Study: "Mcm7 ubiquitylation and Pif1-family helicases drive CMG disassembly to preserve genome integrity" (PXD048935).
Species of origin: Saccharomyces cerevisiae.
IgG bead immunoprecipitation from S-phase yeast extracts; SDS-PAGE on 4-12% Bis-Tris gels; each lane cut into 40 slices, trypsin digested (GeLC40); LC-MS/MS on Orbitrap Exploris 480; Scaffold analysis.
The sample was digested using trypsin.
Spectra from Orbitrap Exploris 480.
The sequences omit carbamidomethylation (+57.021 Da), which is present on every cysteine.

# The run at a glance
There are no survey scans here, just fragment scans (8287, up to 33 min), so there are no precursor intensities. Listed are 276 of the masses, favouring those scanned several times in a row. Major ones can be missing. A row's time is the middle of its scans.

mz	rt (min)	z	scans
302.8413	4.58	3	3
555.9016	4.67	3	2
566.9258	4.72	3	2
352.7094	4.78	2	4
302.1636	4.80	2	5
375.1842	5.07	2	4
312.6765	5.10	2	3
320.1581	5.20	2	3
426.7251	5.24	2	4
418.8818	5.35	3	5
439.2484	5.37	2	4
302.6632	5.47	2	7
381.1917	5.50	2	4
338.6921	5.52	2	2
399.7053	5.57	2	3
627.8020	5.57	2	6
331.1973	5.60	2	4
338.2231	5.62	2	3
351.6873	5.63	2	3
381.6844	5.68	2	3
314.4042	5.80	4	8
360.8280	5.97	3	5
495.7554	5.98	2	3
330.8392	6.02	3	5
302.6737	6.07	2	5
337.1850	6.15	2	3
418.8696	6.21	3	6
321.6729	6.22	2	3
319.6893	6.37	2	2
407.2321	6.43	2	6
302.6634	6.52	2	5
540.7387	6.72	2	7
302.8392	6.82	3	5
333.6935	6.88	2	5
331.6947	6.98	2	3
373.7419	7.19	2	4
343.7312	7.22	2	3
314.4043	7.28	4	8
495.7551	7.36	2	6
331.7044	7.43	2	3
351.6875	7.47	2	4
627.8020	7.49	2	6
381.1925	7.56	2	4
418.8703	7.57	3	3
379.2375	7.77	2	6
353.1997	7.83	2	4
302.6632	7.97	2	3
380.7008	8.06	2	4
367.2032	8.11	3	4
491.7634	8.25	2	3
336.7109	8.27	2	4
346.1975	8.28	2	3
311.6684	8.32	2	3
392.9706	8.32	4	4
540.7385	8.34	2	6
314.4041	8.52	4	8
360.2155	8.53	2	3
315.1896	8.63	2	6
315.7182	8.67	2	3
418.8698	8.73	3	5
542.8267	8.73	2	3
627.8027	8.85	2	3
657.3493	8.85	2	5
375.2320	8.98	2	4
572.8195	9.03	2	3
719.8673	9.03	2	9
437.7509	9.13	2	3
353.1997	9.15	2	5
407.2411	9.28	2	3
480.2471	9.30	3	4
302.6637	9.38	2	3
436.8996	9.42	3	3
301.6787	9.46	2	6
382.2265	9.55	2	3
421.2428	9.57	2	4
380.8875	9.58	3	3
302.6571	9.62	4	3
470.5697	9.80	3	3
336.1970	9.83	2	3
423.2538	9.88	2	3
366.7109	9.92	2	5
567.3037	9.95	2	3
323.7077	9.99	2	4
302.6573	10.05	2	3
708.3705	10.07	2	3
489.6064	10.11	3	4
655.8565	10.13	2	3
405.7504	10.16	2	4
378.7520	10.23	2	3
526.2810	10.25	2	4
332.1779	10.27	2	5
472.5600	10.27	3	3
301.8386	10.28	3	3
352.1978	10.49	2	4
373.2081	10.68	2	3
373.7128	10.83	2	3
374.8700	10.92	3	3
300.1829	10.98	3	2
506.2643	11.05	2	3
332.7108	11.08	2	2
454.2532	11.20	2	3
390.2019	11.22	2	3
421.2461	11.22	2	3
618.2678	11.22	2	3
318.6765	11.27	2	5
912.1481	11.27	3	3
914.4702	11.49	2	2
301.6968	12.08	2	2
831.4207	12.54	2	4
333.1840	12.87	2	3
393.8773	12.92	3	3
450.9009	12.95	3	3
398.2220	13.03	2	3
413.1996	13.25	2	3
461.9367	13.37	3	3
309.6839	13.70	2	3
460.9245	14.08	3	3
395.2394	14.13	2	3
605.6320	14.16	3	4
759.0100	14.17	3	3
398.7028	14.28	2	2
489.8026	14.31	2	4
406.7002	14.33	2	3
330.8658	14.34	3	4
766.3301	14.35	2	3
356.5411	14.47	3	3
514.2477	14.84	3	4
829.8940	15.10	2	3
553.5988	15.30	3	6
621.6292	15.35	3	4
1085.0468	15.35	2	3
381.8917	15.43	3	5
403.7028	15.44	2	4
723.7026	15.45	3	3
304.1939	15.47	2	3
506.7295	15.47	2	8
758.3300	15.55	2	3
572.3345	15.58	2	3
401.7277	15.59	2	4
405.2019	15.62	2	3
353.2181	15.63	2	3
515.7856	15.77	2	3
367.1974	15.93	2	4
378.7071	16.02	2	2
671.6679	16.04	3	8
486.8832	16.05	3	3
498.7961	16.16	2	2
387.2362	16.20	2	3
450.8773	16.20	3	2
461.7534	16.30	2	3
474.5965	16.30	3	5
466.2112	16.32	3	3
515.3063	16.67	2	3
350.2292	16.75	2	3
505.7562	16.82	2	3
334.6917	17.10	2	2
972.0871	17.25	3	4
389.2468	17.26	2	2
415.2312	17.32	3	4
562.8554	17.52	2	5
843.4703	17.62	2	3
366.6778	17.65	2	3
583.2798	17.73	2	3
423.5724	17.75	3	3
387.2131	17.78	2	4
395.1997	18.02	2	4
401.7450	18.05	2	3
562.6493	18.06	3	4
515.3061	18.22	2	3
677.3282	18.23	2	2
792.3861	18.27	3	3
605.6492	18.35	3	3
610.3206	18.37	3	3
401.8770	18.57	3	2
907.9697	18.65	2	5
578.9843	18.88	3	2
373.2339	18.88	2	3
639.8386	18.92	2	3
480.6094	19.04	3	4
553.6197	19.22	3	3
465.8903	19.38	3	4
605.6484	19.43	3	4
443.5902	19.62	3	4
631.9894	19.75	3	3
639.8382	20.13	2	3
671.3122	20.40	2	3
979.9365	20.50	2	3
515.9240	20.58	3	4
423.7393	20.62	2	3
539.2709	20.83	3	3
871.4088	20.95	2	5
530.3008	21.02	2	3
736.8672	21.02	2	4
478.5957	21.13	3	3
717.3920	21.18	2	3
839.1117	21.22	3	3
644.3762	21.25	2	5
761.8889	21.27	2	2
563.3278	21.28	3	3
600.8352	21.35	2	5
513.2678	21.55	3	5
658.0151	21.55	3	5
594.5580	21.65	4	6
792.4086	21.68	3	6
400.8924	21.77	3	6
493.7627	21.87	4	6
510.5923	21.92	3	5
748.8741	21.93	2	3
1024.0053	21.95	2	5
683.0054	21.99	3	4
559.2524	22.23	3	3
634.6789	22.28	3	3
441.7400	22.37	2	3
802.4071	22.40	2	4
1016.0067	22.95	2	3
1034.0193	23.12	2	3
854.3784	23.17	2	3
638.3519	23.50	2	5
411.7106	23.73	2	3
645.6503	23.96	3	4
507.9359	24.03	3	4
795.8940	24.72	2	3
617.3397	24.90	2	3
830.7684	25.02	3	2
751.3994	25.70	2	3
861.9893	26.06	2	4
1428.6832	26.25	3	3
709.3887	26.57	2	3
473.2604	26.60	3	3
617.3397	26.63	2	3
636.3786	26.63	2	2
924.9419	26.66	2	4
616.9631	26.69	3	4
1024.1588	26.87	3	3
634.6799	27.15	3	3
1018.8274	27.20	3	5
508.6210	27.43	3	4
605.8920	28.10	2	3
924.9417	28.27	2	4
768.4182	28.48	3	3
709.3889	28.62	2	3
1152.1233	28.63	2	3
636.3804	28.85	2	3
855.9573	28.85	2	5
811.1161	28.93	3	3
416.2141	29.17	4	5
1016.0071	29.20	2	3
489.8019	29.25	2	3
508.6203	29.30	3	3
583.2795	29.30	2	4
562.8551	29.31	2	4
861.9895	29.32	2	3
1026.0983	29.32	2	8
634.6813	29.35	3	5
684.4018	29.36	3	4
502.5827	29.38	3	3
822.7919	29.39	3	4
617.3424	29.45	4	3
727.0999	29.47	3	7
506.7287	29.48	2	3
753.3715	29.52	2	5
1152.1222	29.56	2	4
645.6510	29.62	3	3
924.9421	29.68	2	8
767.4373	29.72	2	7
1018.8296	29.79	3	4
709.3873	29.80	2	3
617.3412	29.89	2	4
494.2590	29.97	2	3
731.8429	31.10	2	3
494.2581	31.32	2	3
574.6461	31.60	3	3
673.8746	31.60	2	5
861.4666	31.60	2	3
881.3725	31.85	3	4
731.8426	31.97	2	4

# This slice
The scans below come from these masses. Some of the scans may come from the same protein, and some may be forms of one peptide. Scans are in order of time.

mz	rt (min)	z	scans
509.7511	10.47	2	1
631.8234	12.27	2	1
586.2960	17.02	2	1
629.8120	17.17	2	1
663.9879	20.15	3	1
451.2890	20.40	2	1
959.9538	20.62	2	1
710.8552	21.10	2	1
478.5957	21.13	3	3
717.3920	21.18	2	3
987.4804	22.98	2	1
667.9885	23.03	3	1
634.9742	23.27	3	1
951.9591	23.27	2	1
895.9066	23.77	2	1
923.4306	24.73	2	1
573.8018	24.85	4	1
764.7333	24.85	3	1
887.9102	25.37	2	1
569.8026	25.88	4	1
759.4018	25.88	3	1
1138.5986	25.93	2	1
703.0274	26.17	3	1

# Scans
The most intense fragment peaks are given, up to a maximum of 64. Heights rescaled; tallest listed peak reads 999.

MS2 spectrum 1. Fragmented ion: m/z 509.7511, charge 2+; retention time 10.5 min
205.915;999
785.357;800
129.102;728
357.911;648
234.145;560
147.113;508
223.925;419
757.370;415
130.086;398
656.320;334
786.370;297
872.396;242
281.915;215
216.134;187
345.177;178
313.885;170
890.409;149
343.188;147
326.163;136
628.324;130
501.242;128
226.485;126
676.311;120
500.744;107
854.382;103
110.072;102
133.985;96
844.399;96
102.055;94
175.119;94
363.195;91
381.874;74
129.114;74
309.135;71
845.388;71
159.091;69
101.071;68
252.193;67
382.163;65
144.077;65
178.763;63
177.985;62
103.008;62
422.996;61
Possible sequences:
1) WRSPEESK, 95%
Protein: DNA polymerase alpha-binding protein (CTF4, Q01454)
Assigned peaks: 102.055 (immonium E) | 129.102 (y1-H2O) | 129.114 (immonium R) | 130.086 (y1-NH3) | 147.113 (y1) | 159.091 (immonium W) | 216.134 (y2-H2O) | 234.145 (y2) | 326.163 (b2-NH3) | 343.188 (b2) | 345.177 (y3-H2O) | 363.195 (y3) | 500.744 (prec-H2O++) | 501.242 (prec-NH3++) | 628.324 (a5) | 656.320 (b5) | 676.311 (y6) | 785.357 (b6) | 844.399 (a7) | 854.382 (b7-H2O) | 872.396 (b7)

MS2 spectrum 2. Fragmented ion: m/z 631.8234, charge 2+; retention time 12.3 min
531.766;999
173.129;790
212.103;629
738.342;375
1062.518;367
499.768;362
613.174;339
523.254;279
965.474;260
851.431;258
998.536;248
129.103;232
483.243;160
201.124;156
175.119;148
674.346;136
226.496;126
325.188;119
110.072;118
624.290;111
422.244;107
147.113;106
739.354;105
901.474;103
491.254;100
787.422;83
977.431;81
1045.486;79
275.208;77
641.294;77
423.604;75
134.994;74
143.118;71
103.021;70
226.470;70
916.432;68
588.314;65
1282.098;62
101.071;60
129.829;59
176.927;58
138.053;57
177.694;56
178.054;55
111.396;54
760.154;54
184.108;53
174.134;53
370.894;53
Possible sequences:
1) SLPNINSDM[+15.9949]KK, 99%
Protein: DNA polymerase alpha-binding protein (CTF4, Q01454)
Assigned peaks: 129.103 (y1-H2O) | 147.113 (y1) | 173.129 (a2) | 174.134 (a2 isotope) | 184.108 (int. PN-CO) | 201.124 (b2) | 212.103 (int. PN) | 275.208 (y2) | 325.188 (int. LPN) | 422.244 (y3) | 483.243 (y8++) | 499.768 (y9-CH4SO++) | 523.254 (y9-NH3++) | 531.766 (y9++) | 588.314 (y10++) | 641.294 (int. PNINSD) | 674.346 (y6-CH4SO) | 738.342 (y6) | 851.431 (y7) | 901.474 (y8-CH4SO) | 965.474 (y8) | 1062.518 (y9)

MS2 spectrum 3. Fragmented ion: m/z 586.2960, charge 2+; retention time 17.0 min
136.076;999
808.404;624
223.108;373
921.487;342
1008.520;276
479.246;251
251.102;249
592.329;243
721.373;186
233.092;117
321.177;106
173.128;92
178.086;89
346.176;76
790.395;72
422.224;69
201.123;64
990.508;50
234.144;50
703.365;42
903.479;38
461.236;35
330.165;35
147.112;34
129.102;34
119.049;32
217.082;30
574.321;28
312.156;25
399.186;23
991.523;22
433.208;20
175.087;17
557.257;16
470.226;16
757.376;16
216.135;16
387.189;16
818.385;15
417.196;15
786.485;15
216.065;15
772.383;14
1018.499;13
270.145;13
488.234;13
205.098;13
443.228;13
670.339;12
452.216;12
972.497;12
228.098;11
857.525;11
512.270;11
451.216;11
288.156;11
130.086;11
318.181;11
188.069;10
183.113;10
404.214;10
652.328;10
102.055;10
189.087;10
Possible sequences:
1) YSLSELGTSSK, 99%
Protein: DNA polymerase alpha-binding protein (CTF4, Q01454)
Assigned peaks: 102.055 (immonium E) | 129.102 (y1-H2O) | 130.086 (y1-NH3) | 136.076 (immonium Y) | 147.112 (y1) | 173.128 (int. SL-CO) | 183.113 (int. SL-H2O) | 189.087 (int. TS) | 201.123 (int. SL) | 216.135 (y2-H2O) | 217.082 (int. SE) | 223.108 (a2) | 233.092 (b2-H2O) | 234.144 (y2) | 251.102 (b2) | 288.156 (y6-NH3++) | 312.156 (int. LSE-H2O) | 321.177 (y3) | 330.165 (int. LSE) | 346.176 (b3-H2O) | 387.189 (int. SELG) | 404.214 (y4-H2O) | 417.196 (int. SLSE) | 422.224 (y4) | 433.208 (b4-H2O) | 451.216 (b4) | 461.236 (y5-H2O) | 479.246 (y5) | 574.321 (y6-H2O) | 592.329 (y6) | 703.365 (y7-H2O) | 721.373 (y7) | 790.395 (y8-H2O) | 808.404 (y8) | 903.479 (y9-H2O) | 921.487 (y9) | 990.508 (y10-H2O) | 1008.520 (y10)

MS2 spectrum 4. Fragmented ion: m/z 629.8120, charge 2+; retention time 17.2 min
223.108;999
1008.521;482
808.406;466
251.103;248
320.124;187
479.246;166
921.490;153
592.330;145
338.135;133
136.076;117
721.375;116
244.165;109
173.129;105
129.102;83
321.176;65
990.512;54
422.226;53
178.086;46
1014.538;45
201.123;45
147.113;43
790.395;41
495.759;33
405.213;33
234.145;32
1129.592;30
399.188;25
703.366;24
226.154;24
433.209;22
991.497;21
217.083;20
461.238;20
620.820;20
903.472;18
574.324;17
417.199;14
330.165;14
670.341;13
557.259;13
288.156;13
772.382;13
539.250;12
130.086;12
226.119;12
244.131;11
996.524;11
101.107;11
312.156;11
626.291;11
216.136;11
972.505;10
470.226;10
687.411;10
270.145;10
Compared with scan 3, this peptide measures about 87.03 Da heavier. The peaks in common include scan 3's y3, y4, y5, y6, y7, y8, y9 and y10. Shifted by that mass: that scan's b2 to 338.135 (b3 here).
Possible sequences:
1) SYSLSELGTSSK, 99%
Protein: DNA polymerase alpha-binding protein (CTF4, Q01454)
Assigned peaks: 101.107 (immonium K) | 129.102 (y1-H2O) | 130.086 (y1-NH3) | 136.076 (immonium Y) | 147.113 (y1) | 173.129 (int. SL-CO) | 201.123 (int. SL) | 216.136 (y2-H2O) | 217.083 (int. SE) | 223.108 (a2) | 234.145 (y2) | 251.103 (b2) | 288.156 (y6-NH3++) | 312.156 (int. LSE-H2O) | 320.124 (b3-H2O) | 321.176 (y3) | 330.165 (int. LSE) | 338.135 (b3) | 417.199 (int. SLSE) | 422.226 (y4) | 433.209 (b4-H2O) | 461.238 (y5-H2O) | 479.246 (y5) | 495.759 (y10-H2O++) | 574.324 (y6-H2O) | 592.330 (y6) | 703.366 (y7-H2O) | 721.375 (y7) | 790.395 (y8-H2O) | 808.406 (y8) | 903.472 (y9-H2O) | 921.490 (y9) | 990.512 (y10-H2O) | 991.497 (y10-NH3) | 1008.521 (y10)

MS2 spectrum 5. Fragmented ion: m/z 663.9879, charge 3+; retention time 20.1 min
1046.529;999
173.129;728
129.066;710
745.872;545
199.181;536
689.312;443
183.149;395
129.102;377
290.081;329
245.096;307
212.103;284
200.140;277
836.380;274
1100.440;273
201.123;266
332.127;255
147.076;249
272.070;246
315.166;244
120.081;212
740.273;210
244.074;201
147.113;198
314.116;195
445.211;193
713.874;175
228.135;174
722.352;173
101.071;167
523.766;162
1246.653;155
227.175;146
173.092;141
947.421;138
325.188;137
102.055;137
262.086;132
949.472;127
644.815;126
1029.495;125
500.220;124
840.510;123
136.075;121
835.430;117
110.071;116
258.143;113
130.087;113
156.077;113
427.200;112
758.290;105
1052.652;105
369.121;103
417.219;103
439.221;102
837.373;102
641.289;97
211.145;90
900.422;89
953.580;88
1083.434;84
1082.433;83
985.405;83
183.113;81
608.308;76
Possible sequences:
1) ECPLPM[+15.9949]SLPNINSDMKK, 99%
Protein: DNA polymerase alpha-binding protein (CTF4, Q01454)
Assigned peaks: 102.055 (a1) | 129.102 (y1-H2O) | 130.087 (y1-NH3) | 147.113 (y1) | 262.086 (a2) | 272.070 (b2-H2O) | 290.081 (b2) | 314.116 (int. PM[+15.9949]S-H2O) | 315.166 (int. INS) | 325.188 (int. LPN) | 332.127 (int. PM[+15.9949]S) | 369.121 (b3-H2O) | 445.211 (int. LPM[+15.9949]S) | 500.220 (b4) | 523.766 (y9++) | 608.308 (y5) | 641.289 (int. PNINSD) | 713.874 (y13-CH4SO++) | 722.352 (y6) | 745.872 (y13++) | 835.430 (y7) | 949.472 (y8) | 1029.495 (y9-NH3) | 1046.529 (y9) | 1246.653 (y11)

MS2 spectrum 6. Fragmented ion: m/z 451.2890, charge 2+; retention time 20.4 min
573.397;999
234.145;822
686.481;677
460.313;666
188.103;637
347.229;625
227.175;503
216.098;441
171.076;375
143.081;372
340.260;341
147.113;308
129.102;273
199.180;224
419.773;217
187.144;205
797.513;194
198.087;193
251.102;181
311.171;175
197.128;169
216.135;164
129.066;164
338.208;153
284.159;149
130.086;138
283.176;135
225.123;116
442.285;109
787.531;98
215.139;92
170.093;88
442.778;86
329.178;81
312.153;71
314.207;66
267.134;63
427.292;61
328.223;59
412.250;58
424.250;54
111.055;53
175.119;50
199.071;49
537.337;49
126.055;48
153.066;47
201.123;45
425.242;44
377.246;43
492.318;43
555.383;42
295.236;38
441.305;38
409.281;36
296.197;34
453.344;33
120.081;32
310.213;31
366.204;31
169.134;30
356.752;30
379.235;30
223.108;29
Possible sequences:
1) NTLLLLSK, 99%
Protein: DNA polymerase alpha-binding protein (CTF4, Q01454)
Assigned peaks: 129.102 (y1-H2O) | 130.086 (y1-NH3) | 147.113 (y1) | 187.144 (int. TL-CO) | 188.103 (a2) | 197.128 (int. TL-H2O) | 198.087 (b2-H2O) | 199.071 (b2-NH3) | 199.180 (int. LL-CO) | 201.123 (int. LS) | 215.139 (int. TL) | 216.098 (b2) | 216.135 (y2-H2O) | 227.175 (int. LL) | 234.145 (y2) | 296.197 (int. LLS-H2O) | 310.213 (int. TLL-H2O) | 311.171 (b3-H2O) | 312.153 (b3-NH3) | 314.207 (int. LLS) | 328.223 (int. TLL) | 329.178 (b3) | 340.260 (int. LLL) | 347.229 (y3) | 425.242 (b4-NH3) | 427.292 (int. LLLS) | 441.305 (int. TLLL) | 442.285 (prec-H2O++) | 442.778 (prec-NH3++) | 453.344 (int. LLLL) | 460.313 (y4) | 537.337 (b5-H2O) | 555.383 (y5-H2O) | 573.397 (y5) | 686.481 (y6) | 787.531 (y7)

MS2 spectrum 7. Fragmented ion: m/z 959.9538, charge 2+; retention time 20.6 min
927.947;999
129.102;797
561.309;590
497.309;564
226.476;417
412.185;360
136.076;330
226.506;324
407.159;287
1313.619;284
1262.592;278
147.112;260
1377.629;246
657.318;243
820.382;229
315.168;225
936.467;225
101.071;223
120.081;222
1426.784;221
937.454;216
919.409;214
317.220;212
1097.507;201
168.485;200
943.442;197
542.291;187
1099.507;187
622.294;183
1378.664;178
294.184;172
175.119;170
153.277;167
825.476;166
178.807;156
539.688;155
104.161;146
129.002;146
Possible sequences:
1) KDANLDYYNFNPM[+15.9949]GIK, 98%
Protein: DNA polymerase alpha-binding protein (CTF4, Q01454)
Assigned peaks: 120.081 (immonium F) | 129.102 (y1-H2O) | 136.076 (immonium Y) | 147.112 (y1) | 315.168 (b3) | 317.220 (y3) | 412.185 (b4-NH3) | 497.309 (y5-CH4SO) | 542.291 (b5) | 561.309 (y5) | 657.318 (b6) | 820.382 (b7) | 936.467 (y8) | 1097.507 (b9) | 1099.507 (y9) | 1262.592 (y10) | 1313.619 (y11-CH4SO) | 1377.629 (y11)

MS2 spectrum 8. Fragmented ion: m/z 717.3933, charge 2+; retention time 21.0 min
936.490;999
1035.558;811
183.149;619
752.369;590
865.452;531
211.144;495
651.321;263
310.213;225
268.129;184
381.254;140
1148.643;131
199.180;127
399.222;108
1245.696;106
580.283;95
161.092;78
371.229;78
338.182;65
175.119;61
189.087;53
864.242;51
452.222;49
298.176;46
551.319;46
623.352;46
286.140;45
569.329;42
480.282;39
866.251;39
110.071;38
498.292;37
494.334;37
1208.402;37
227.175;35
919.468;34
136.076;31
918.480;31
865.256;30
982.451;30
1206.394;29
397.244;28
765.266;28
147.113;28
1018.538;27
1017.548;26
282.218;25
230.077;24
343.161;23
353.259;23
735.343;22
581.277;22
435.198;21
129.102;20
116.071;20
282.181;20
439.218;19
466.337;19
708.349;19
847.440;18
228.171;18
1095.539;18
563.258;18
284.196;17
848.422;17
Possible sequences:
1) TSPIVALTAQNYR, 99%
Protein: DNA polymerase alpha-binding protein (CTF4, Q01454)
Assigned peaks: 136.076 (immonium Y) | 161.092 (a2) | 175.119 (y1) | 183.149 (int. PI-CO) | 189.087 (b2) | 211.144 (int. PI) | 268.129 (b3-H2O) | 284.196 (int. IVA) | 286.140 (b3) | 298.176 (int. SPI) | 310.213 (int. PIV) | 338.182 (y2) | 371.229 (a4) | 397.244 (int. SPIV) | 399.222 (b4) | 435.198 (y3-NH3) | 452.222 (y3) | 480.282 (b5-H2O) | 494.334 (int. PIVAL) | 498.292 (b5) | 551.319 (b6-H2O) | 563.258 (y4-NH3) | 569.329 (b6) | 580.283 (y4) | 623.352 (y11++) | 651.321 (y5) | 735.343 (y6-NH3) | 752.369 (y6) | 847.440 (y7-H2O) | 848.422 (y7-NH3) | 865.452 (y7) | 918.480 (y8-H2O) | 919.468 (y8-NH3) | 936.490 (y8) | 1017.548 (y9-H2O) | 1018.538 (y9-NH3) | 1035.558 (y9) | 1148.643 (y10) | 1245.696 (y11)

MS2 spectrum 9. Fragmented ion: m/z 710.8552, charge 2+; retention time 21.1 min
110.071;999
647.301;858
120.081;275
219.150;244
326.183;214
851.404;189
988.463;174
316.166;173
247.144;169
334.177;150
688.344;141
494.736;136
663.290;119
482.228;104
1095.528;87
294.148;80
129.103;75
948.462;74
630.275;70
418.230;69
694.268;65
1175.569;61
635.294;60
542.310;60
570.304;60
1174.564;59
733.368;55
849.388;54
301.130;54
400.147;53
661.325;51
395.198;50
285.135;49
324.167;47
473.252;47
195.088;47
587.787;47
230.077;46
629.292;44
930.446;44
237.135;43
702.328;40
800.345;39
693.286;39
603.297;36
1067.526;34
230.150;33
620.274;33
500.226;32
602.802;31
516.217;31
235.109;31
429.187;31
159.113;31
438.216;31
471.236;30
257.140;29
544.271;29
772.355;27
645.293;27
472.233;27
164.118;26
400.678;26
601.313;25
Possible sequences:
1) VFSVHYSQFHGL, 99%
Protein: DNA polymerase alpha-binding protein (CTF4, Q01454)
Assigned peaks: 110.071 (immonium H) | 120.081 (immonium F) | 195.088 (int. HG) | 219.150 (a2) | 235.109 (int. FS) | 237.135 (int. VH) | 247.144 (b2) | 257.140 (int. FH-CO) | 285.135 (int. FH) | 301.130 (int. HY) | 316.166 (b3-H2O) | 324.167 (int. SVH) | 326.183 (y3) | 334.177 (b3) | 471.236 (int. FSVH) | 473.252 (y4) | 494.736 (y8++) | 500.226 (int. SQFH) | 542.310 (a5) | 544.271 (y9++) | 570.304 (b5) | 587.787 (y10++) | 601.313 (y5) | 661.325 (y11++) | 688.344 (y6) | 733.368 (b6) | 851.404 (y7) | 930.446 (b8-H2O) | 948.462 (b8) | 988.463 (y8) | 1067.526 (a9) | 1095.528 (b9) | 1174.564 (y10) | 1175.569 (y10 isotope)

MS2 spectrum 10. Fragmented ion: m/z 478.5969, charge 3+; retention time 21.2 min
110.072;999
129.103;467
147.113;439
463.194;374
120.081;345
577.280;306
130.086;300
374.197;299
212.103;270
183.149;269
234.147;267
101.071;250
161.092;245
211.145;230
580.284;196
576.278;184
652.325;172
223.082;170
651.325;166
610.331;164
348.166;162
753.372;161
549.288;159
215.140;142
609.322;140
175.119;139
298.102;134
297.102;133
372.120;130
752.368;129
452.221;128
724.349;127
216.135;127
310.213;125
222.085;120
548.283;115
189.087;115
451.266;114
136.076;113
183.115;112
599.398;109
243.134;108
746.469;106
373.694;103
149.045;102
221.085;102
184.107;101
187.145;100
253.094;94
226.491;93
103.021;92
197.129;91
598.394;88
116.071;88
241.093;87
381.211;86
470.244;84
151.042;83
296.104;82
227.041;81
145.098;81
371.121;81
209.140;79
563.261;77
Same neutral mass as scan 8, at another charge and at about the same time. The peaks in common include that scan's b2, y1, y3, y4, y5 and y6.
Possible sequences:
1) TSPIVALTAQNYR, 90%
Protein: DNA polymerase alpha-binding protein (CTF4, Q01454)
Assigned peaks: 101.071 (immonium Q) | 136.076 (immonium Y) | 161.092 (a2) | 175.119 (y1) | 189.087 (b2) | 381.211 (b4-H2O) | 452.221 (y3) | 563.261 (y4-NH3) | 580.284 (y4) | 651.325 (y5) | 752.368 (y6)

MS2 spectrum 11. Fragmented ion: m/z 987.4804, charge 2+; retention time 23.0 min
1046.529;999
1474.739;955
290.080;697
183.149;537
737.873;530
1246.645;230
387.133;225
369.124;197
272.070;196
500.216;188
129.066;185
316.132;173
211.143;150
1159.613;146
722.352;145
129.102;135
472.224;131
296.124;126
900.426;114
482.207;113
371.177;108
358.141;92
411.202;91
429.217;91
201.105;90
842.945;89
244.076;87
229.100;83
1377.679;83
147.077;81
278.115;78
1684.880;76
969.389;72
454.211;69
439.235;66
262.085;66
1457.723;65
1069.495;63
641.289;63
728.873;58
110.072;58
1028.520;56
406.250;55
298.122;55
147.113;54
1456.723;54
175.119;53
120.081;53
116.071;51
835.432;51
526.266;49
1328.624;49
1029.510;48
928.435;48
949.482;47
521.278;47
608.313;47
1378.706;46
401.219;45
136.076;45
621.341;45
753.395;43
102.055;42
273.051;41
Compared with scan 5, the neutral mass is about 16.00 Da lighter. Recurring here: scan 5's b4, y1, y5, y6, y7, y8, y9 and y11. Shifted by that mass, divided by the ion's charge: scan 5's y13++ to 737.873.
Possible sequences:
1) ECPLPMSLPNINSDMKK, 99%
Protein: DNA polymerase alpha-binding protein (CTF4, Q01454)
Assigned peaks: 102.055 (a1) | 129.102 (y1-H2O) | 147.113 (y1) | 183.149 (int. PL-CO) | 201.105 (int. PM-CO) | 211.143 (int. PL) | 229.100 (int. PM) | 262.085 (a2) | 272.070 (b2-H2O) | 290.080 (b2) | 298.122 (int. PMS-H2O) | 316.132 (int. PMS) | 369.124 (b3-H2O) | 371.177 (int. CPL) | 387.133 (b3) | 406.250 (y3) | 429.217 (int. LPMS) | 439.235 (int. PLPM) | 472.224 (a4) | 482.207 (b4-H2O) | 500.216 (b4) | 521.278 (y4) | 526.266 (int. PLPMS) | 608.313 (y5) | 641.289 (int. PNINSD) | 722.352 (y6) | 728.873 (y13-H2O++) | 737.873 (y13++) | 835.432 (y7) | 842.945 (y15++) | 900.426 (a8) | 928.435 (b8) | 949.482 (y8) | 1028.520 (y9-H2O) | 1029.510 (y9-NH3) | 1046.529 (y9) | 1159.613 (y10) | 1246.645 (y11) | 1377.679 (y12) | 1456.723 (y13-H2O) | 1457.723 (y13-NH3) | 1474.739 (y13) | 1684.880 (y15)

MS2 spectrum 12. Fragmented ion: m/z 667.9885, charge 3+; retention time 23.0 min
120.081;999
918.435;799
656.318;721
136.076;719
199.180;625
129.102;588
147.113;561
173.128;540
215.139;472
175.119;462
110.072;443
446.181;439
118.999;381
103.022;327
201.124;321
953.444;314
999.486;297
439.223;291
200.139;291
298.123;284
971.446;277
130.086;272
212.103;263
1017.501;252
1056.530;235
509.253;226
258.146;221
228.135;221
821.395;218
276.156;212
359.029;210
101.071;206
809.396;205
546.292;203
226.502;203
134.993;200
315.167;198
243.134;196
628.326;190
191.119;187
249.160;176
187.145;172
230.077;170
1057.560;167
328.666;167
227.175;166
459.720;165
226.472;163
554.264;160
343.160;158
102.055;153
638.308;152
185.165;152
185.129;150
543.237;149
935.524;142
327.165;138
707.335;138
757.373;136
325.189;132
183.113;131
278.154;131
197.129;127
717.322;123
Possible sequences:
1) RECPLPMSLPNINSDMK, 99%
Protein: DNA polymerase alpha-binding protein (CTF4, Q01454)
Assigned peaks: 102.055 (immonium E) | 129.102 (y1-H2O) | 130.086 (y1-NH3) | 147.113 (y1) | 278.154 (y2) | 315.167 (int. INS) | 325.189 (int. LPN) | 328.666 (b5++) | 446.181 (b3) | 459.720 (y8++) | 543.237 (b4) | 628.326 (a5) | 638.308 (b5-H2O) | 656.318 (b5) | 707.335 (y6) | 918.435 (y8) | 953.444 (b8-H2O) | 971.446 (b8)

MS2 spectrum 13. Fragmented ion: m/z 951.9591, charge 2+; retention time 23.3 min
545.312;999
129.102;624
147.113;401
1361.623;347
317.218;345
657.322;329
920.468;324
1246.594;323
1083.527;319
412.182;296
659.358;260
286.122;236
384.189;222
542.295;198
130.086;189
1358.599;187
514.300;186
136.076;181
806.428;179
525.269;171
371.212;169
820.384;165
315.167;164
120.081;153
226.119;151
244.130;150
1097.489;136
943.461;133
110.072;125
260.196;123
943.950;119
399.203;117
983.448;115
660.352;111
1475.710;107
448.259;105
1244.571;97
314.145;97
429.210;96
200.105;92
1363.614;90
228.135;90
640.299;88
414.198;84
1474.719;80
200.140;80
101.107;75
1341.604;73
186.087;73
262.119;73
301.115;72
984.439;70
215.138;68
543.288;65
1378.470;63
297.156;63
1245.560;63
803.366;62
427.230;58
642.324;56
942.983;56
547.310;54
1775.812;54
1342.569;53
Against scan 7, this peptide measures about 15.99 Da lighter. Shared peaks include scan 7's b3, b5, b6, b7, b9, y1 and y3. Moved by the same mass: that scan's y5 to 545.312, y8 to 920.468, y9 to 1083.527, y10 to 1246.594, y11 to 1361.623.
Possible sequences:
1) KDANLDYYNFNPMGIK, 99%
Protein: DNA polymerase alpha-binding protein (CTF4, Q01454)
Assigned peaks: 101.107 (a1) | 120.081 (immonium F) | 129.102 (y1-H2O) | 130.086 (y1-NH3) | 136.076 (immonium Y) | 147.113 (y1) | 186.087 (int. AN) | 200.140 (int. NL-CO) | 226.119 (b2-H2O) | 228.135 (int. NL) | 244.130 (b2) | 260.196 (y2) | 262.119 (int. NF) | 286.122 (int. PMG) | 297.156 (b3-H2O) | 301.115 (int. DAN) | 315.167 (b3) | 317.218 (y3) | 412.182 (b4-NH3) | 414.198 (int. DANL) | 429.210 (b4) | 448.259 (y4) | 514.300 (a5) | 525.269 (b5-NH3) | 542.295 (b5) | 545.312 (y5) | 640.299 (b6-NH3) | 642.324 (y6-NH3) | 657.322 (b6) | 659.358 (y6) | 803.366 (b7-NH3) | 806.428 (y7) | 820.384 (b7) | 920.468 (y8) | 983.448 (b8) | 1083.527 (y9) | 1097.489 (b9) | 1244.571 (b10) | 1246.594 (y10) | 1358.599 (b11) | 1361.623 (y11) | 1474.719 (y12)

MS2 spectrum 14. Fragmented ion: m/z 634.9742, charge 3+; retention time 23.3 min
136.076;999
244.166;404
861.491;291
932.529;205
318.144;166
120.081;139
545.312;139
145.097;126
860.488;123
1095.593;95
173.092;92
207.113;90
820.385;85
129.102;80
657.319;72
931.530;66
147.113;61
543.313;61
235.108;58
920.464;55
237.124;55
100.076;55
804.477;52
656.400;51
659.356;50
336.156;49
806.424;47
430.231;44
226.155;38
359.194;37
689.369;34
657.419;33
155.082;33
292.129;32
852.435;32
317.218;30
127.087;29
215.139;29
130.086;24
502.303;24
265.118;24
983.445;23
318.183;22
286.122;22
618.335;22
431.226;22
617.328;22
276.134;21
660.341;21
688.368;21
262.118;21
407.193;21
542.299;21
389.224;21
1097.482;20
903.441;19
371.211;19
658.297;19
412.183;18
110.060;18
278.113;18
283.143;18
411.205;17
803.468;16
Same neutral mass as scan 13, at another charge and at about the same time. Recurring here: scan 13's b8, b9, y1, y3, y5, y6, y7 and y8.
Possible sequences:
1) KDANLDYYNFNPMGIK, 99%
Protein: DNA polymerase alpha-binding protein (CTF4, Q01454)
Assigned peaks: 120.081 (immonium F) | 129.102 (y1-H2O) | 130.086 (y1-NH3) | 136.076 (immonium Y) | 147.113 (y1) | 286.122 (int. PMG) | 317.218 (y3) | 412.183 (b4-NH3) | 542.299 (b5) | 545.312 (y5) | 657.319 (b6) | 659.356 (y6) | 806.424 (y7) | 820.385 (b7) | 903.441 (y8-NH3) | 920.464 (y8) | 983.445 (b8) | 1097.482 (b9)

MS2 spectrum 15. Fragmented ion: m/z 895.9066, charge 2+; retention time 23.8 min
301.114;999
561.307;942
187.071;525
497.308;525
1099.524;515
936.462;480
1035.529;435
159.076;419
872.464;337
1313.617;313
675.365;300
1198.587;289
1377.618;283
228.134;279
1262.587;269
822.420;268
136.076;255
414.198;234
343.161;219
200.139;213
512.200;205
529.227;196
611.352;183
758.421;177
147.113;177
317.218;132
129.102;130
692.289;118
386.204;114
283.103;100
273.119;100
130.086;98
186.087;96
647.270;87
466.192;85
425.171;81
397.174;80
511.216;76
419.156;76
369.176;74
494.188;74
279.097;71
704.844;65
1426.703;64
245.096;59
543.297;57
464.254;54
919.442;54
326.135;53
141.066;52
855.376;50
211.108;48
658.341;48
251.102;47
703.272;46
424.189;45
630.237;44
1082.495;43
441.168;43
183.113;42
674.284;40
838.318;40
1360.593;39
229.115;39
Against scan 7, the neutral mass is about 128.09 Da lighter. Shared peaks include scan 7's y1, y3, y5, y8, y9, y10 and y11. Shifted by that mass: scan 7's b3 to 187.071 (b2 here), b5 to 414.198 (b4 here), b6 to 529.227 (b5 here), b7 to 692.289 (b6 here).
Possible sequences:
1) DANLDYYNFNPM[+15.9949]GIK, 99%
Protein: DNA polymerase alpha-binding protein (CTF4, Q01454)
Assigned peaks: 129.102 (y1-H2O) | 130.086 (y1-NH3) | 136.076 (immonium Y) | 147.113 (y1) | 159.076 (a2) | 186.087 (int. AN) | 187.071 (b2) | 200.139 (int. NL-CO) | 228.134 (int. NL) | 245.096 (int. PM[+15.9949]) | 251.102 (int. DY-CO) | 273.119 (a3) | 279.097 (int. DY) | 283.103 (b3-H2O) | 301.114 (b3) | 317.218 (y3) | 343.161 (int. NLD) | 386.204 (a4) | 397.174 (b4-NH3) | 414.198 (b4) | 464.254 (y4) | 497.308 (y5-CH4SO) | 511.216 (b5-H2O) | 512.200 (b5-NH3) | 529.227 (b5) | 561.307 (y5) | 611.352 (y6-CH4SO) | 674.284 (b6-H2O) | 692.289 (b6) | 758.421 (y7-CH4SO) | 822.420 (y7) | 838.318 (b7-NH3) | 872.464 (y8-CH4SO) | 919.442 (y8-NH3) | 936.462 (y8) | 1035.529 (y9-CH4SO) | 1082.495 (y9-NH3) | 1099.524 (y9) | 1198.587 (y10-CH4SO) | 1262.587 (y10) | 1313.617 (y11-CH4SO) | 1360.593 (y11-NH3) | 1377.618 (y11) | 1426.703 (y12-CH4SO)

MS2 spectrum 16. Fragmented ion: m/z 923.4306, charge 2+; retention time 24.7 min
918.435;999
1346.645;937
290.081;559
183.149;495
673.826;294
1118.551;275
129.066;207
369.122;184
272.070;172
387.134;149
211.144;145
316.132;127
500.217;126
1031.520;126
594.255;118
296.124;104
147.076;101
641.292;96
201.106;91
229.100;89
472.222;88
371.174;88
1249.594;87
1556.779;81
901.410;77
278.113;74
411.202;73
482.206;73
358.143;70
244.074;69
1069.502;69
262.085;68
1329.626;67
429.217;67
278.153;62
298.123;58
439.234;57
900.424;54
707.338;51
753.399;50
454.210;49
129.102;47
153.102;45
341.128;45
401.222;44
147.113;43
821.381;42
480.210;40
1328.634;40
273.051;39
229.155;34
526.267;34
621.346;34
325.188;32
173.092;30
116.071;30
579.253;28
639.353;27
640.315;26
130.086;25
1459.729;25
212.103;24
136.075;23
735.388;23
Against scan 11, the neutral mass is about 128.10 Da lighter. Recurring here: scan 11's b2, b3, b4 and y1. Moved by the same mass: that scan's y3 to 278.153 (y2 here), y5 to 480.210 (y4 here), y6 to 594.255 (y5 here), y7 to 707.338 (y6 here), y8 to 821.381 (y7 here).
Possible sequences:
1) ECPLPMSLPNINSDMK, 99%
Protein: DNA polymerase alpha-binding protein (CTF4, Q01454)
Assigned peaks: 129.102 (y1-H2O) | 130.086 (y1-NH3) | 147.113 (y1) | 183.149 (int. PL-CO) | 201.106 (int. PM-CO) | 211.144 (int. PL) | 212.103 (int. PN) | 229.100 (int. PM) | 262.085 (a2) | 272.070 (b2-H2O) | 278.153 (y2) | 290.081 (b2) | 298.123 (int. PMS-H2O) | 316.132 (int. PMS) | 325.188 (int. LPN) | 369.122 (b3-H2O) | 371.174 (int. CPL) | 387.134 (b3) | 429.217 (int. LPMS) | 439.234 (int. PLPM) | 472.222 (a4) | 480.210 (y4) | 482.206 (b4-H2O) | 500.217 (b4) | 526.267 (int. PLPMS) | 594.255 (y5) | 639.353 (int. PLPMSL) | 640.315 (int. PMSLPN) | 641.292 (int. PNINSD) | 673.826 (y12++) | 707.338 (y6) | 821.381 (y7) | 900.424 (y8-H2O) | 901.410 (y8-NH3) | 918.435 (y8) | 1031.520 (y9) | 1118.551 (y10) | 1249.594 (y11) | 1328.634 (y12-H2O) | 1329.626 (y12-NH3) | 1346.645 (y12) | 1459.729 (y13) | 1556.779 (y14)

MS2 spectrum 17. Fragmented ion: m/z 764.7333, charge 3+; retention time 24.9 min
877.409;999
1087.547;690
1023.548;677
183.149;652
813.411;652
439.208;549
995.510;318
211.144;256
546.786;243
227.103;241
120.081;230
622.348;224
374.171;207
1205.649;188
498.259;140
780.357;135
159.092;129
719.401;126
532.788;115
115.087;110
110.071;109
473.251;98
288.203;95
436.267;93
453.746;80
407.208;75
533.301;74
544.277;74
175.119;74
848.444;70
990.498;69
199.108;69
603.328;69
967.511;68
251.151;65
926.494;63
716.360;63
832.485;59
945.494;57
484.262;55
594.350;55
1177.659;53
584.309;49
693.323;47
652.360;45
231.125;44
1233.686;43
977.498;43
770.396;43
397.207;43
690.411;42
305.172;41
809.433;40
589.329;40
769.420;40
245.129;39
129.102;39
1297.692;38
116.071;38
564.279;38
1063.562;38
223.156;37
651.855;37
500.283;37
Possible sequences:
1) GKHIWPEFPLPLPSEM[+15.9949]EIR, 99%
Protein: DNA polymerase alpha-binding protein (CTF4, Q01454)
Assigned peaks: 110.071 (immonium H) | 120.081 (immonium F) | 159.092 (immonium W) | 175.119 (y1) | 183.149 (int. PL-CO) | 199.108 (int. PE-CO) | 211.144 (int. PL) | 223.156 (int. HI-CO) | 227.103 (int. PE) | 245.129 (int. FP) | 251.151 (int. HI) | 288.203 (y2) | 305.172 (b3-H2O) | 374.171 (int. PEF) | 407.208 (y7-CH4SO++) | 436.267 (b4) | 439.208 (y7++) | 498.259 (b8++) | 500.283 (y4-CH4SO) | 544.277 (y9++) | 546.786 (b9++) | 564.279 (y4) | 584.309 (int. PEFPL) | 594.350 (a5) | 603.328 (b10++) | 622.348 (b5) | 651.855 (b11++) | 652.360 (b11++ isotope) | 693.323 (y5) | 716.360 (y6-CH4SO) | 719.401 (b6) | 780.357 (y6) | 813.411 (y7-CH4SO) | 848.444 (b7) | 877.409 (y7) | 926.494 (y8-CH4SO) | 967.511 (a8) | 977.498 (b8-H2O) | 990.498 (y8) | 995.510 (b8) | 1023.548 (y9-CH4SO) | 1087.547 (y9) | 1177.659 (a10) | 1205.649 (b10) | 1233.686 (y11-CH4SO) | 1297.692 (y11)

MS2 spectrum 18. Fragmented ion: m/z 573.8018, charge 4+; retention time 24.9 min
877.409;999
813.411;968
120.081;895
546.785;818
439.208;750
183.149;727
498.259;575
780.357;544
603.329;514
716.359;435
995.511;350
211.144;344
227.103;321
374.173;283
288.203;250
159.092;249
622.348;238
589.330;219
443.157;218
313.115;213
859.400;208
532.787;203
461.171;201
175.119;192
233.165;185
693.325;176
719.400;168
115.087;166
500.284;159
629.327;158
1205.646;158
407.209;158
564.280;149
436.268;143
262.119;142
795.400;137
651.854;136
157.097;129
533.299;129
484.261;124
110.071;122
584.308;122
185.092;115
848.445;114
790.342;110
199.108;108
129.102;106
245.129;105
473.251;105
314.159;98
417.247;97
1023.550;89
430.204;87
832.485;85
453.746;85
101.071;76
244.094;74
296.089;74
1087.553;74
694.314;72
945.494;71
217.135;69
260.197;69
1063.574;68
Same neutral mass as scan 17, at another charge and at about the same time. Shared peaks include that scan's y1, y2, y4, y5, y6, y7, y7++ and y9.
Possible sequences:
1) GKHIWPEFPLPLPSEM[+15.9949]EIR, 99%
Protein: DNA polymerase alpha-binding protein (CTF4, Q01454)
Assigned peaks: 110.071 (immonium H) | 120.081 (immonium F) | 157.097 (int. PS-CO) | 159.092 (immonium W) | 175.119 (y1) | 183.149 (int. PL-CO) | 185.092 (int. PS) | 199.108 (int. PE-CO) | 211.144 (int. PL) | 217.135 (int. FP-CO) | 227.103 (int. PE) | 245.129 (int. FP) | 288.203 (y2) | 374.173 (int. PEF) | 407.209 (y7-CH4SO++) | 417.247 (y3) | 430.204 (y7-H2O++) | 436.268 (b4) | 439.208 (y7++) | 461.171 (int. PSEM[+15.9949]) | 498.259 (b8++) | 500.284 (y4-CH4SO) | 546.785 (b9++) | 564.280 (y4) | 584.308 (int. PEFPL) | 603.329 (b10++) | 622.348 (b5) | 629.327 (y5-CH4SO) | 651.854 (b11++) | 693.325 (y5) | 716.359 (y6-CH4SO) | 719.400 (b6) | 780.357 (y6) | 813.411 (y7-CH4SO) | 848.445 (b7) | 859.400 (y7-H2O) | 877.409 (y7) | 995.511 (b8) | 1023.550 (y9-CH4SO) | 1087.553 (y9) | 1205.646 (b10)

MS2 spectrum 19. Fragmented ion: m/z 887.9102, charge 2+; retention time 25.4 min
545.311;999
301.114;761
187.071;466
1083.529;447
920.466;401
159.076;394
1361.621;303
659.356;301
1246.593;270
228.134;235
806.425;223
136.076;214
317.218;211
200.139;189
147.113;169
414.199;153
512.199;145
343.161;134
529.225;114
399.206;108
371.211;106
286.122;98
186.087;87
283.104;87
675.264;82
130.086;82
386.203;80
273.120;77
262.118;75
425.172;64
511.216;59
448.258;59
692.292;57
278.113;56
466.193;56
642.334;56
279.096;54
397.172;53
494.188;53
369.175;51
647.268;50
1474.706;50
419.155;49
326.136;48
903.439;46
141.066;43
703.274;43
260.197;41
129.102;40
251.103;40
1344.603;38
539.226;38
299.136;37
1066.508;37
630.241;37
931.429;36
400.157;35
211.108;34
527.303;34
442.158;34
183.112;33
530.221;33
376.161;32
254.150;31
Against scan 15, the neutral mass is about 15.99 Da lighter. Recurring here: scan 15's b2, b3, b4, b5, b6, y1 and y3. Shifted by that mass: scan 15's y4 to 448.258, y5 to 545.311, y7 to 806.425, y8 to 920.466, y9 to 1083.529.
Possible sequences:
1) DANLDYYNFNPMGIK, 99%
Protein: DNA polymerase alpha-binding protein (CTF4, Q01454)
Assigned peaks: 129.102 (y1-H2O) | 130.086 (y1-NH3) | 136.076 (immonium Y) | 147.113 (y1) | 159.076 (a2) | 186.087 (int. AN) | 187.071 (b2) | 200.139 (int. NL-CO) | 228.134 (int. NL) | 251.103 (int. DY-CO) | 260.197 (y2) | 262.118 (int. NF) | 273.120 (a3) | 278.113 (int. YN) | 279.096 (int. DY) | 283.104 (b3-H2O) | 286.122 (int. PMG) | 301.114 (b3) | 317.218 (y3) | 343.161 (int. NLD) | 376.161 (int. NFN) | 386.203 (a4) | 397.172 (b4-NH3) | 399.206 (int. PMGI) | 414.199 (b4) | 442.158 (int. DYY) | 448.258 (y4) | 511.216 (b5-H2O) | 512.199 (b5-NH3) | 529.225 (b5) | 539.226 (int. YNFN) | 545.311 (y5) | 642.334 (y6-NH3) | 659.356 (y6) | 675.264 (b6-NH3) | 692.292 (b6) | 806.425 (y7) | 903.439 (y8-NH3) | 920.466 (y8) | 1066.508 (y9-NH3) | 1083.529 (y9) | 1246.593 (y10) | 1344.603 (y11-NH3) | 1361.621 (y11) | 1474.706 (y12)

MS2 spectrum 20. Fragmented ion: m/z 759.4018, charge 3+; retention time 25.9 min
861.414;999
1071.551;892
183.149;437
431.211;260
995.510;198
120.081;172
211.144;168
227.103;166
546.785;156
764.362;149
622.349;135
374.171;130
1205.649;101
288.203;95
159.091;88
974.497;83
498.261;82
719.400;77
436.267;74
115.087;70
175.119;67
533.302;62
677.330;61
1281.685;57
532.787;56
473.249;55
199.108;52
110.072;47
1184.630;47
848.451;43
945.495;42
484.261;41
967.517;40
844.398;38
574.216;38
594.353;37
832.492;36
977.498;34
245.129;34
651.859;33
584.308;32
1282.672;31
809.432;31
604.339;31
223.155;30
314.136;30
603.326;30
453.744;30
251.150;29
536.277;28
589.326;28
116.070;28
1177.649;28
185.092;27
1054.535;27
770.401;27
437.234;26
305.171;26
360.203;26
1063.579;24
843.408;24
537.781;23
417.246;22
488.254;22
Compared with scan 17, the neutral mass is about 15.99 Da lighter. Shared peaks include scan 17's b8, b8++, b9++, b10, b10++, b11++, y1 and y2. Shifted by that mass, divided by the ion's charge: scan 17's y5 to 677.330, y6 to 764.362, y7 to 861.414, y7++ to 431.211, y8 to 974.497.
Possible sequences:
1) GKHIWPEFPLPLPSEMEIR, 99%
Protein: DNA polymerase alpha-binding protein (CTF4, Q01454)
Assigned peaks: 110.072 (immonium H) | 120.081 (immonium F) | 159.091 (immonium W) | 175.119 (y1) | 183.149 (int. PL-CO) | 185.092 (int. PS) | 199.108 (int. PE-CO) | 211.144 (int. PL) | 223.155 (int. HI-CO) | 227.103 (int. PE) | 245.129 (int. FP) | 251.150 (int. HI) | 288.203 (y2) | 305.171 (b3-H2O) | 314.136 (int. PSE) | 360.203 (b6++) | 374.171 (y6-NH3++) | 417.246 (y3) | 431.211 (y7++) | 436.267 (b4) | 498.261 (b8++) | 536.277 (y9++) | 537.781 (b9-H2O++) | 546.785 (b9++) | 574.216 (int. PSEME) | 584.308 (y10-NH3++) | 594.353 (a5) | 603.326 (b10++) | 604.339 (b5-H2O) | 622.349 (b5) | 651.859 (b11++) | 677.330 (y5) | 719.400 (b6) | 764.362 (y6) | 770.401 (y13-H2O++) | 843.408 (y7-H2O) | 861.414 (y7) | 967.517 (a8) | 974.497 (y8) | 995.510 (b8) | 1071.551 (y9) | 1177.649 (a10) | 1184.630 (y10) | 1205.649 (b10) | 1281.685 (y11)

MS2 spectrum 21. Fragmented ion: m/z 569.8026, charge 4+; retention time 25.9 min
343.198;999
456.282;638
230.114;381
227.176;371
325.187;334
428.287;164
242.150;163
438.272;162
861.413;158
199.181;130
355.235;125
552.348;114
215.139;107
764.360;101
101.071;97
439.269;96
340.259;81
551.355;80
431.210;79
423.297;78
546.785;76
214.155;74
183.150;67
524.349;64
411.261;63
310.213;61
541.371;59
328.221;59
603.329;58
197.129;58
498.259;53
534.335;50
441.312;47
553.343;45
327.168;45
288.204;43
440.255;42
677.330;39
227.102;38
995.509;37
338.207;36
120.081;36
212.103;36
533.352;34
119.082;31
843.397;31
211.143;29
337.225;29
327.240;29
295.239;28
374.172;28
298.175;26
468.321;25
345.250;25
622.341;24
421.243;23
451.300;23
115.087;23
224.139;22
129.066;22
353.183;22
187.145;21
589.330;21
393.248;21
The same neutral mass as scan 20, in a different charge state and at about the same time. The peaks in common include that scan's b8++, b9++, b10++, y2, y5, y6, y7 and y7++.
Possible sequences:
1) GKHIWPEFPLPLPSEMEIR, 90%
Protein: DNA polymerase alpha-binding protein (CTF4, Q01454)
Assigned peaks: 120.081 (immonium F) | 288.204 (y2) | 374.172 (y6-NH3++) | 431.210 (y7++) | 498.259 (b8++) | 546.785 (b9++) | 603.329 (b10++) | 622.341 (b5) | 677.330 (y5) | 764.360 (y6) | 843.397 (y7-H2O) | 861.413 (y7) | 995.509 (b8)

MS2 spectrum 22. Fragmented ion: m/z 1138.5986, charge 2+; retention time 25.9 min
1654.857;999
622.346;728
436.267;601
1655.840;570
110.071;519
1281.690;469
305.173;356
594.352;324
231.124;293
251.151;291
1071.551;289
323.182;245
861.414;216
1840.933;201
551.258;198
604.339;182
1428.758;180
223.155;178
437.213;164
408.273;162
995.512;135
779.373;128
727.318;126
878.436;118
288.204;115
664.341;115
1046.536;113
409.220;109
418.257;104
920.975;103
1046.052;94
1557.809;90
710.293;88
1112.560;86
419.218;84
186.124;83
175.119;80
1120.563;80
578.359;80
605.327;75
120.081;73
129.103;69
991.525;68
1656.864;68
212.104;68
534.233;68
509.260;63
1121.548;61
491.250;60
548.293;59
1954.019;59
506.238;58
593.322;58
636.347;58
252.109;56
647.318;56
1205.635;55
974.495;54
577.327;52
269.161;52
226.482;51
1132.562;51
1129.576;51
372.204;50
Same neutral mass as scan 20, in a different charge state and at about the same time. The peaks in common include that scan's b5, b8, y1, y2, y7, y8, y9 and y11.
Possible sequences:
1) GKHIWPEFPLPLPSEMEIR, 99%
Protein: DNA polymerase alpha-binding protein (CTF4, Q01454)
Assigned peaks: 110.071 (immonium H) | 120.081 (immonium F) | 175.119 (y1) | 186.124 (b2) | 223.155 (int. HI-CO) | 251.151 (int. HI) | 288.204 (y2) | 305.173 (b3-H2O) | 323.182 (b3) | 408.273 (a4) | 418.257 (b4-H2O) | 436.267 (b4) | 548.293 (y4) | 594.352 (a5) | 604.339 (b5-H2O) | 605.327 (b5-NH3) | 622.346 (b5) | 861.414 (y7) | 920.975 (y15++) | 974.495 (y8) | 995.512 (b8) | 1071.551 (y9) | 1281.690 (y11) | 1428.758 (y12) | 1557.809 (y13) | 1654.857 (y14) | 1840.933 (y15) | 1954.019 (y16)

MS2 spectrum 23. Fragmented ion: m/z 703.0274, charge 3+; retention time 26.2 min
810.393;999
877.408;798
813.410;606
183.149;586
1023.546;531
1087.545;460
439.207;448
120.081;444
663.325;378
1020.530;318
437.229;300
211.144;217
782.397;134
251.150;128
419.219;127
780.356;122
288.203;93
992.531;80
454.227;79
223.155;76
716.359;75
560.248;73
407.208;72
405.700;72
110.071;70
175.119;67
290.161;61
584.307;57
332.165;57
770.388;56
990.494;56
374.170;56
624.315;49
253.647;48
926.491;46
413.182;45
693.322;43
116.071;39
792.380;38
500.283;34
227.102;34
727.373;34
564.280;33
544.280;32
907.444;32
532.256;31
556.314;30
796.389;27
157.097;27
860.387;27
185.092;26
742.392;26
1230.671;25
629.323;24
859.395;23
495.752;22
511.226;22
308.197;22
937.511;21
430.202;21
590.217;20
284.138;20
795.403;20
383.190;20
Relative to scan 17, the neutral mass is about 185.12 Da lighter. Shared peaks include that scan's y4, y5, y6, y7, y7++, y8, y9 and y9++. Moved by the same mass, divided by the ion's charge: scan 17's b4 to 251.150 (b2 here), b5 to 437.229 (b3 here), b7 to 663.325 (b5 here), b8 to 810.393 (b6 here), b8++ to 405.700 (b6++ here).
Possible sequences:
1) HIWPEFPLPLPSEM[+15.9949]EIR, 99%
Protein: DNA polymerase alpha-binding protein (CTF4, Q01454)
Assigned peaks: 110.071 (immonium H) | 120.081 (immonium F) | 157.097 (int. PS-CO) | 175.119 (y1) | 183.149 (int. PL-CO) | 185.092 (int. PS) | 211.144 (int. PL) | 223.155 (a2) | 227.102 (int. PE) | 251.150 (b2) | 284.138 (int. WP) | 288.203 (y2) | 308.197 (int. PLP) | 332.165 (b5++) | 374.170 (int. PEF) | 405.700 (b6++) | 407.208 (y7-CH4SO++) | 413.182 (int. WPE) | 419.219 (b3-H2O) | 430.202 (y7-H2O++) | 437.229 (b3) | 439.207 (y7++) | 454.227 (b7++) | 495.752 (y8++) | 500.283 (y4-CH4SO) | 544.280 (y9++) | 560.248 (int. WPEF) | 564.280 (y4) | 584.307 (int. PEFPL) | 629.323 (y5-CH4SO) | 663.325 (b5) | 693.322 (y5) | 716.359 (y6-CH4SO) | 780.356 (y6) | 782.397 (a6) | 792.380 (b6-H2O) | 810.393 (b6) | 813.410 (y7-CH4SO) | 859.395 (y7-H2O) | 860.387 (y7-NH3) | 877.408 (y7) | 907.444 (b7) | 926.491 (y8-CH4SO) | 990.494 (y8) | 992.531 (a8) | 1020.530 (b8) | 1023.546 (y9-CH4SO) | 1087.545 (y9) | 1230.671 (b10)

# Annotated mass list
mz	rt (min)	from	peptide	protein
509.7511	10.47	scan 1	WRSPEESK	CTF4
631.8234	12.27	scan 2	SLPNINSDM[+15.9949]KK	CTF4
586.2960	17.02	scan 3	YSLSELGTSSK	CTF4
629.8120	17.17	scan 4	SYSLSELGTSSK	CTF4
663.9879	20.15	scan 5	ECPLPM[+15.9949]SLPNINSDMKK	CTF4
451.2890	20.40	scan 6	NTLLLLSK	CTF4
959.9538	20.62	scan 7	KDANLDYYNFNPM[+15.9949]GIK	CTF4
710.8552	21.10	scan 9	VFSVHYSQFHGL	CTF4
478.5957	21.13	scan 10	TSPIVALTAQNYR	CTF4
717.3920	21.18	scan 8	TSPIVALTAQNYR	CTF4
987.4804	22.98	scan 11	ECPLPMSLPNINSDMKK	CTF4
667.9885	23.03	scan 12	RECPLPMSLPNINSDMK	CTF4
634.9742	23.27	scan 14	KDANLDYYNFNPMGIK	CTF4
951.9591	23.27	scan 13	KDANLDYYNFNPMGIK	CTF4
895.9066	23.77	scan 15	DANLDYYNFNPM[+15.9949]GIK	CTF4
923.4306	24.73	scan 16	ECPLPMSLPNINSDMK	CTF4
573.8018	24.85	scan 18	GKHIWPEFPLPLPSEM[+15.9949]EIR	CTF4
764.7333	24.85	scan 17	GKHIWPEFPLPLPSEM[+15.9949]EIR	CTF4
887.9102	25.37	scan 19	DANLDYYNFNPMGIK	CTF4
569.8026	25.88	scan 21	GKHIWPEFPLPLPSEMEIR	CTF4
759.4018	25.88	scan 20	GKHIWPEFPLPLPSEMEIR	CTF4
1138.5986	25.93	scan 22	GKHIWPEFPLPLPSEMEIR	CTF4
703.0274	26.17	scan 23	HIWPEFPLPLPSEM[+15.9949]EIR	CTF4

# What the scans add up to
- Scans 1, 2, 3, 4, 5, 6, 7, 8, 9, 10, 11, 12, 13, 14, 15, 16, 17, 18, 19, 20, 21, 22 and 23: 14 peptides of DNA polymerase alpha-binding protein (CTF4, Q01454). These scans cover residues 612-648, 653-685, 702-717 and 759-777 of its 927 residues.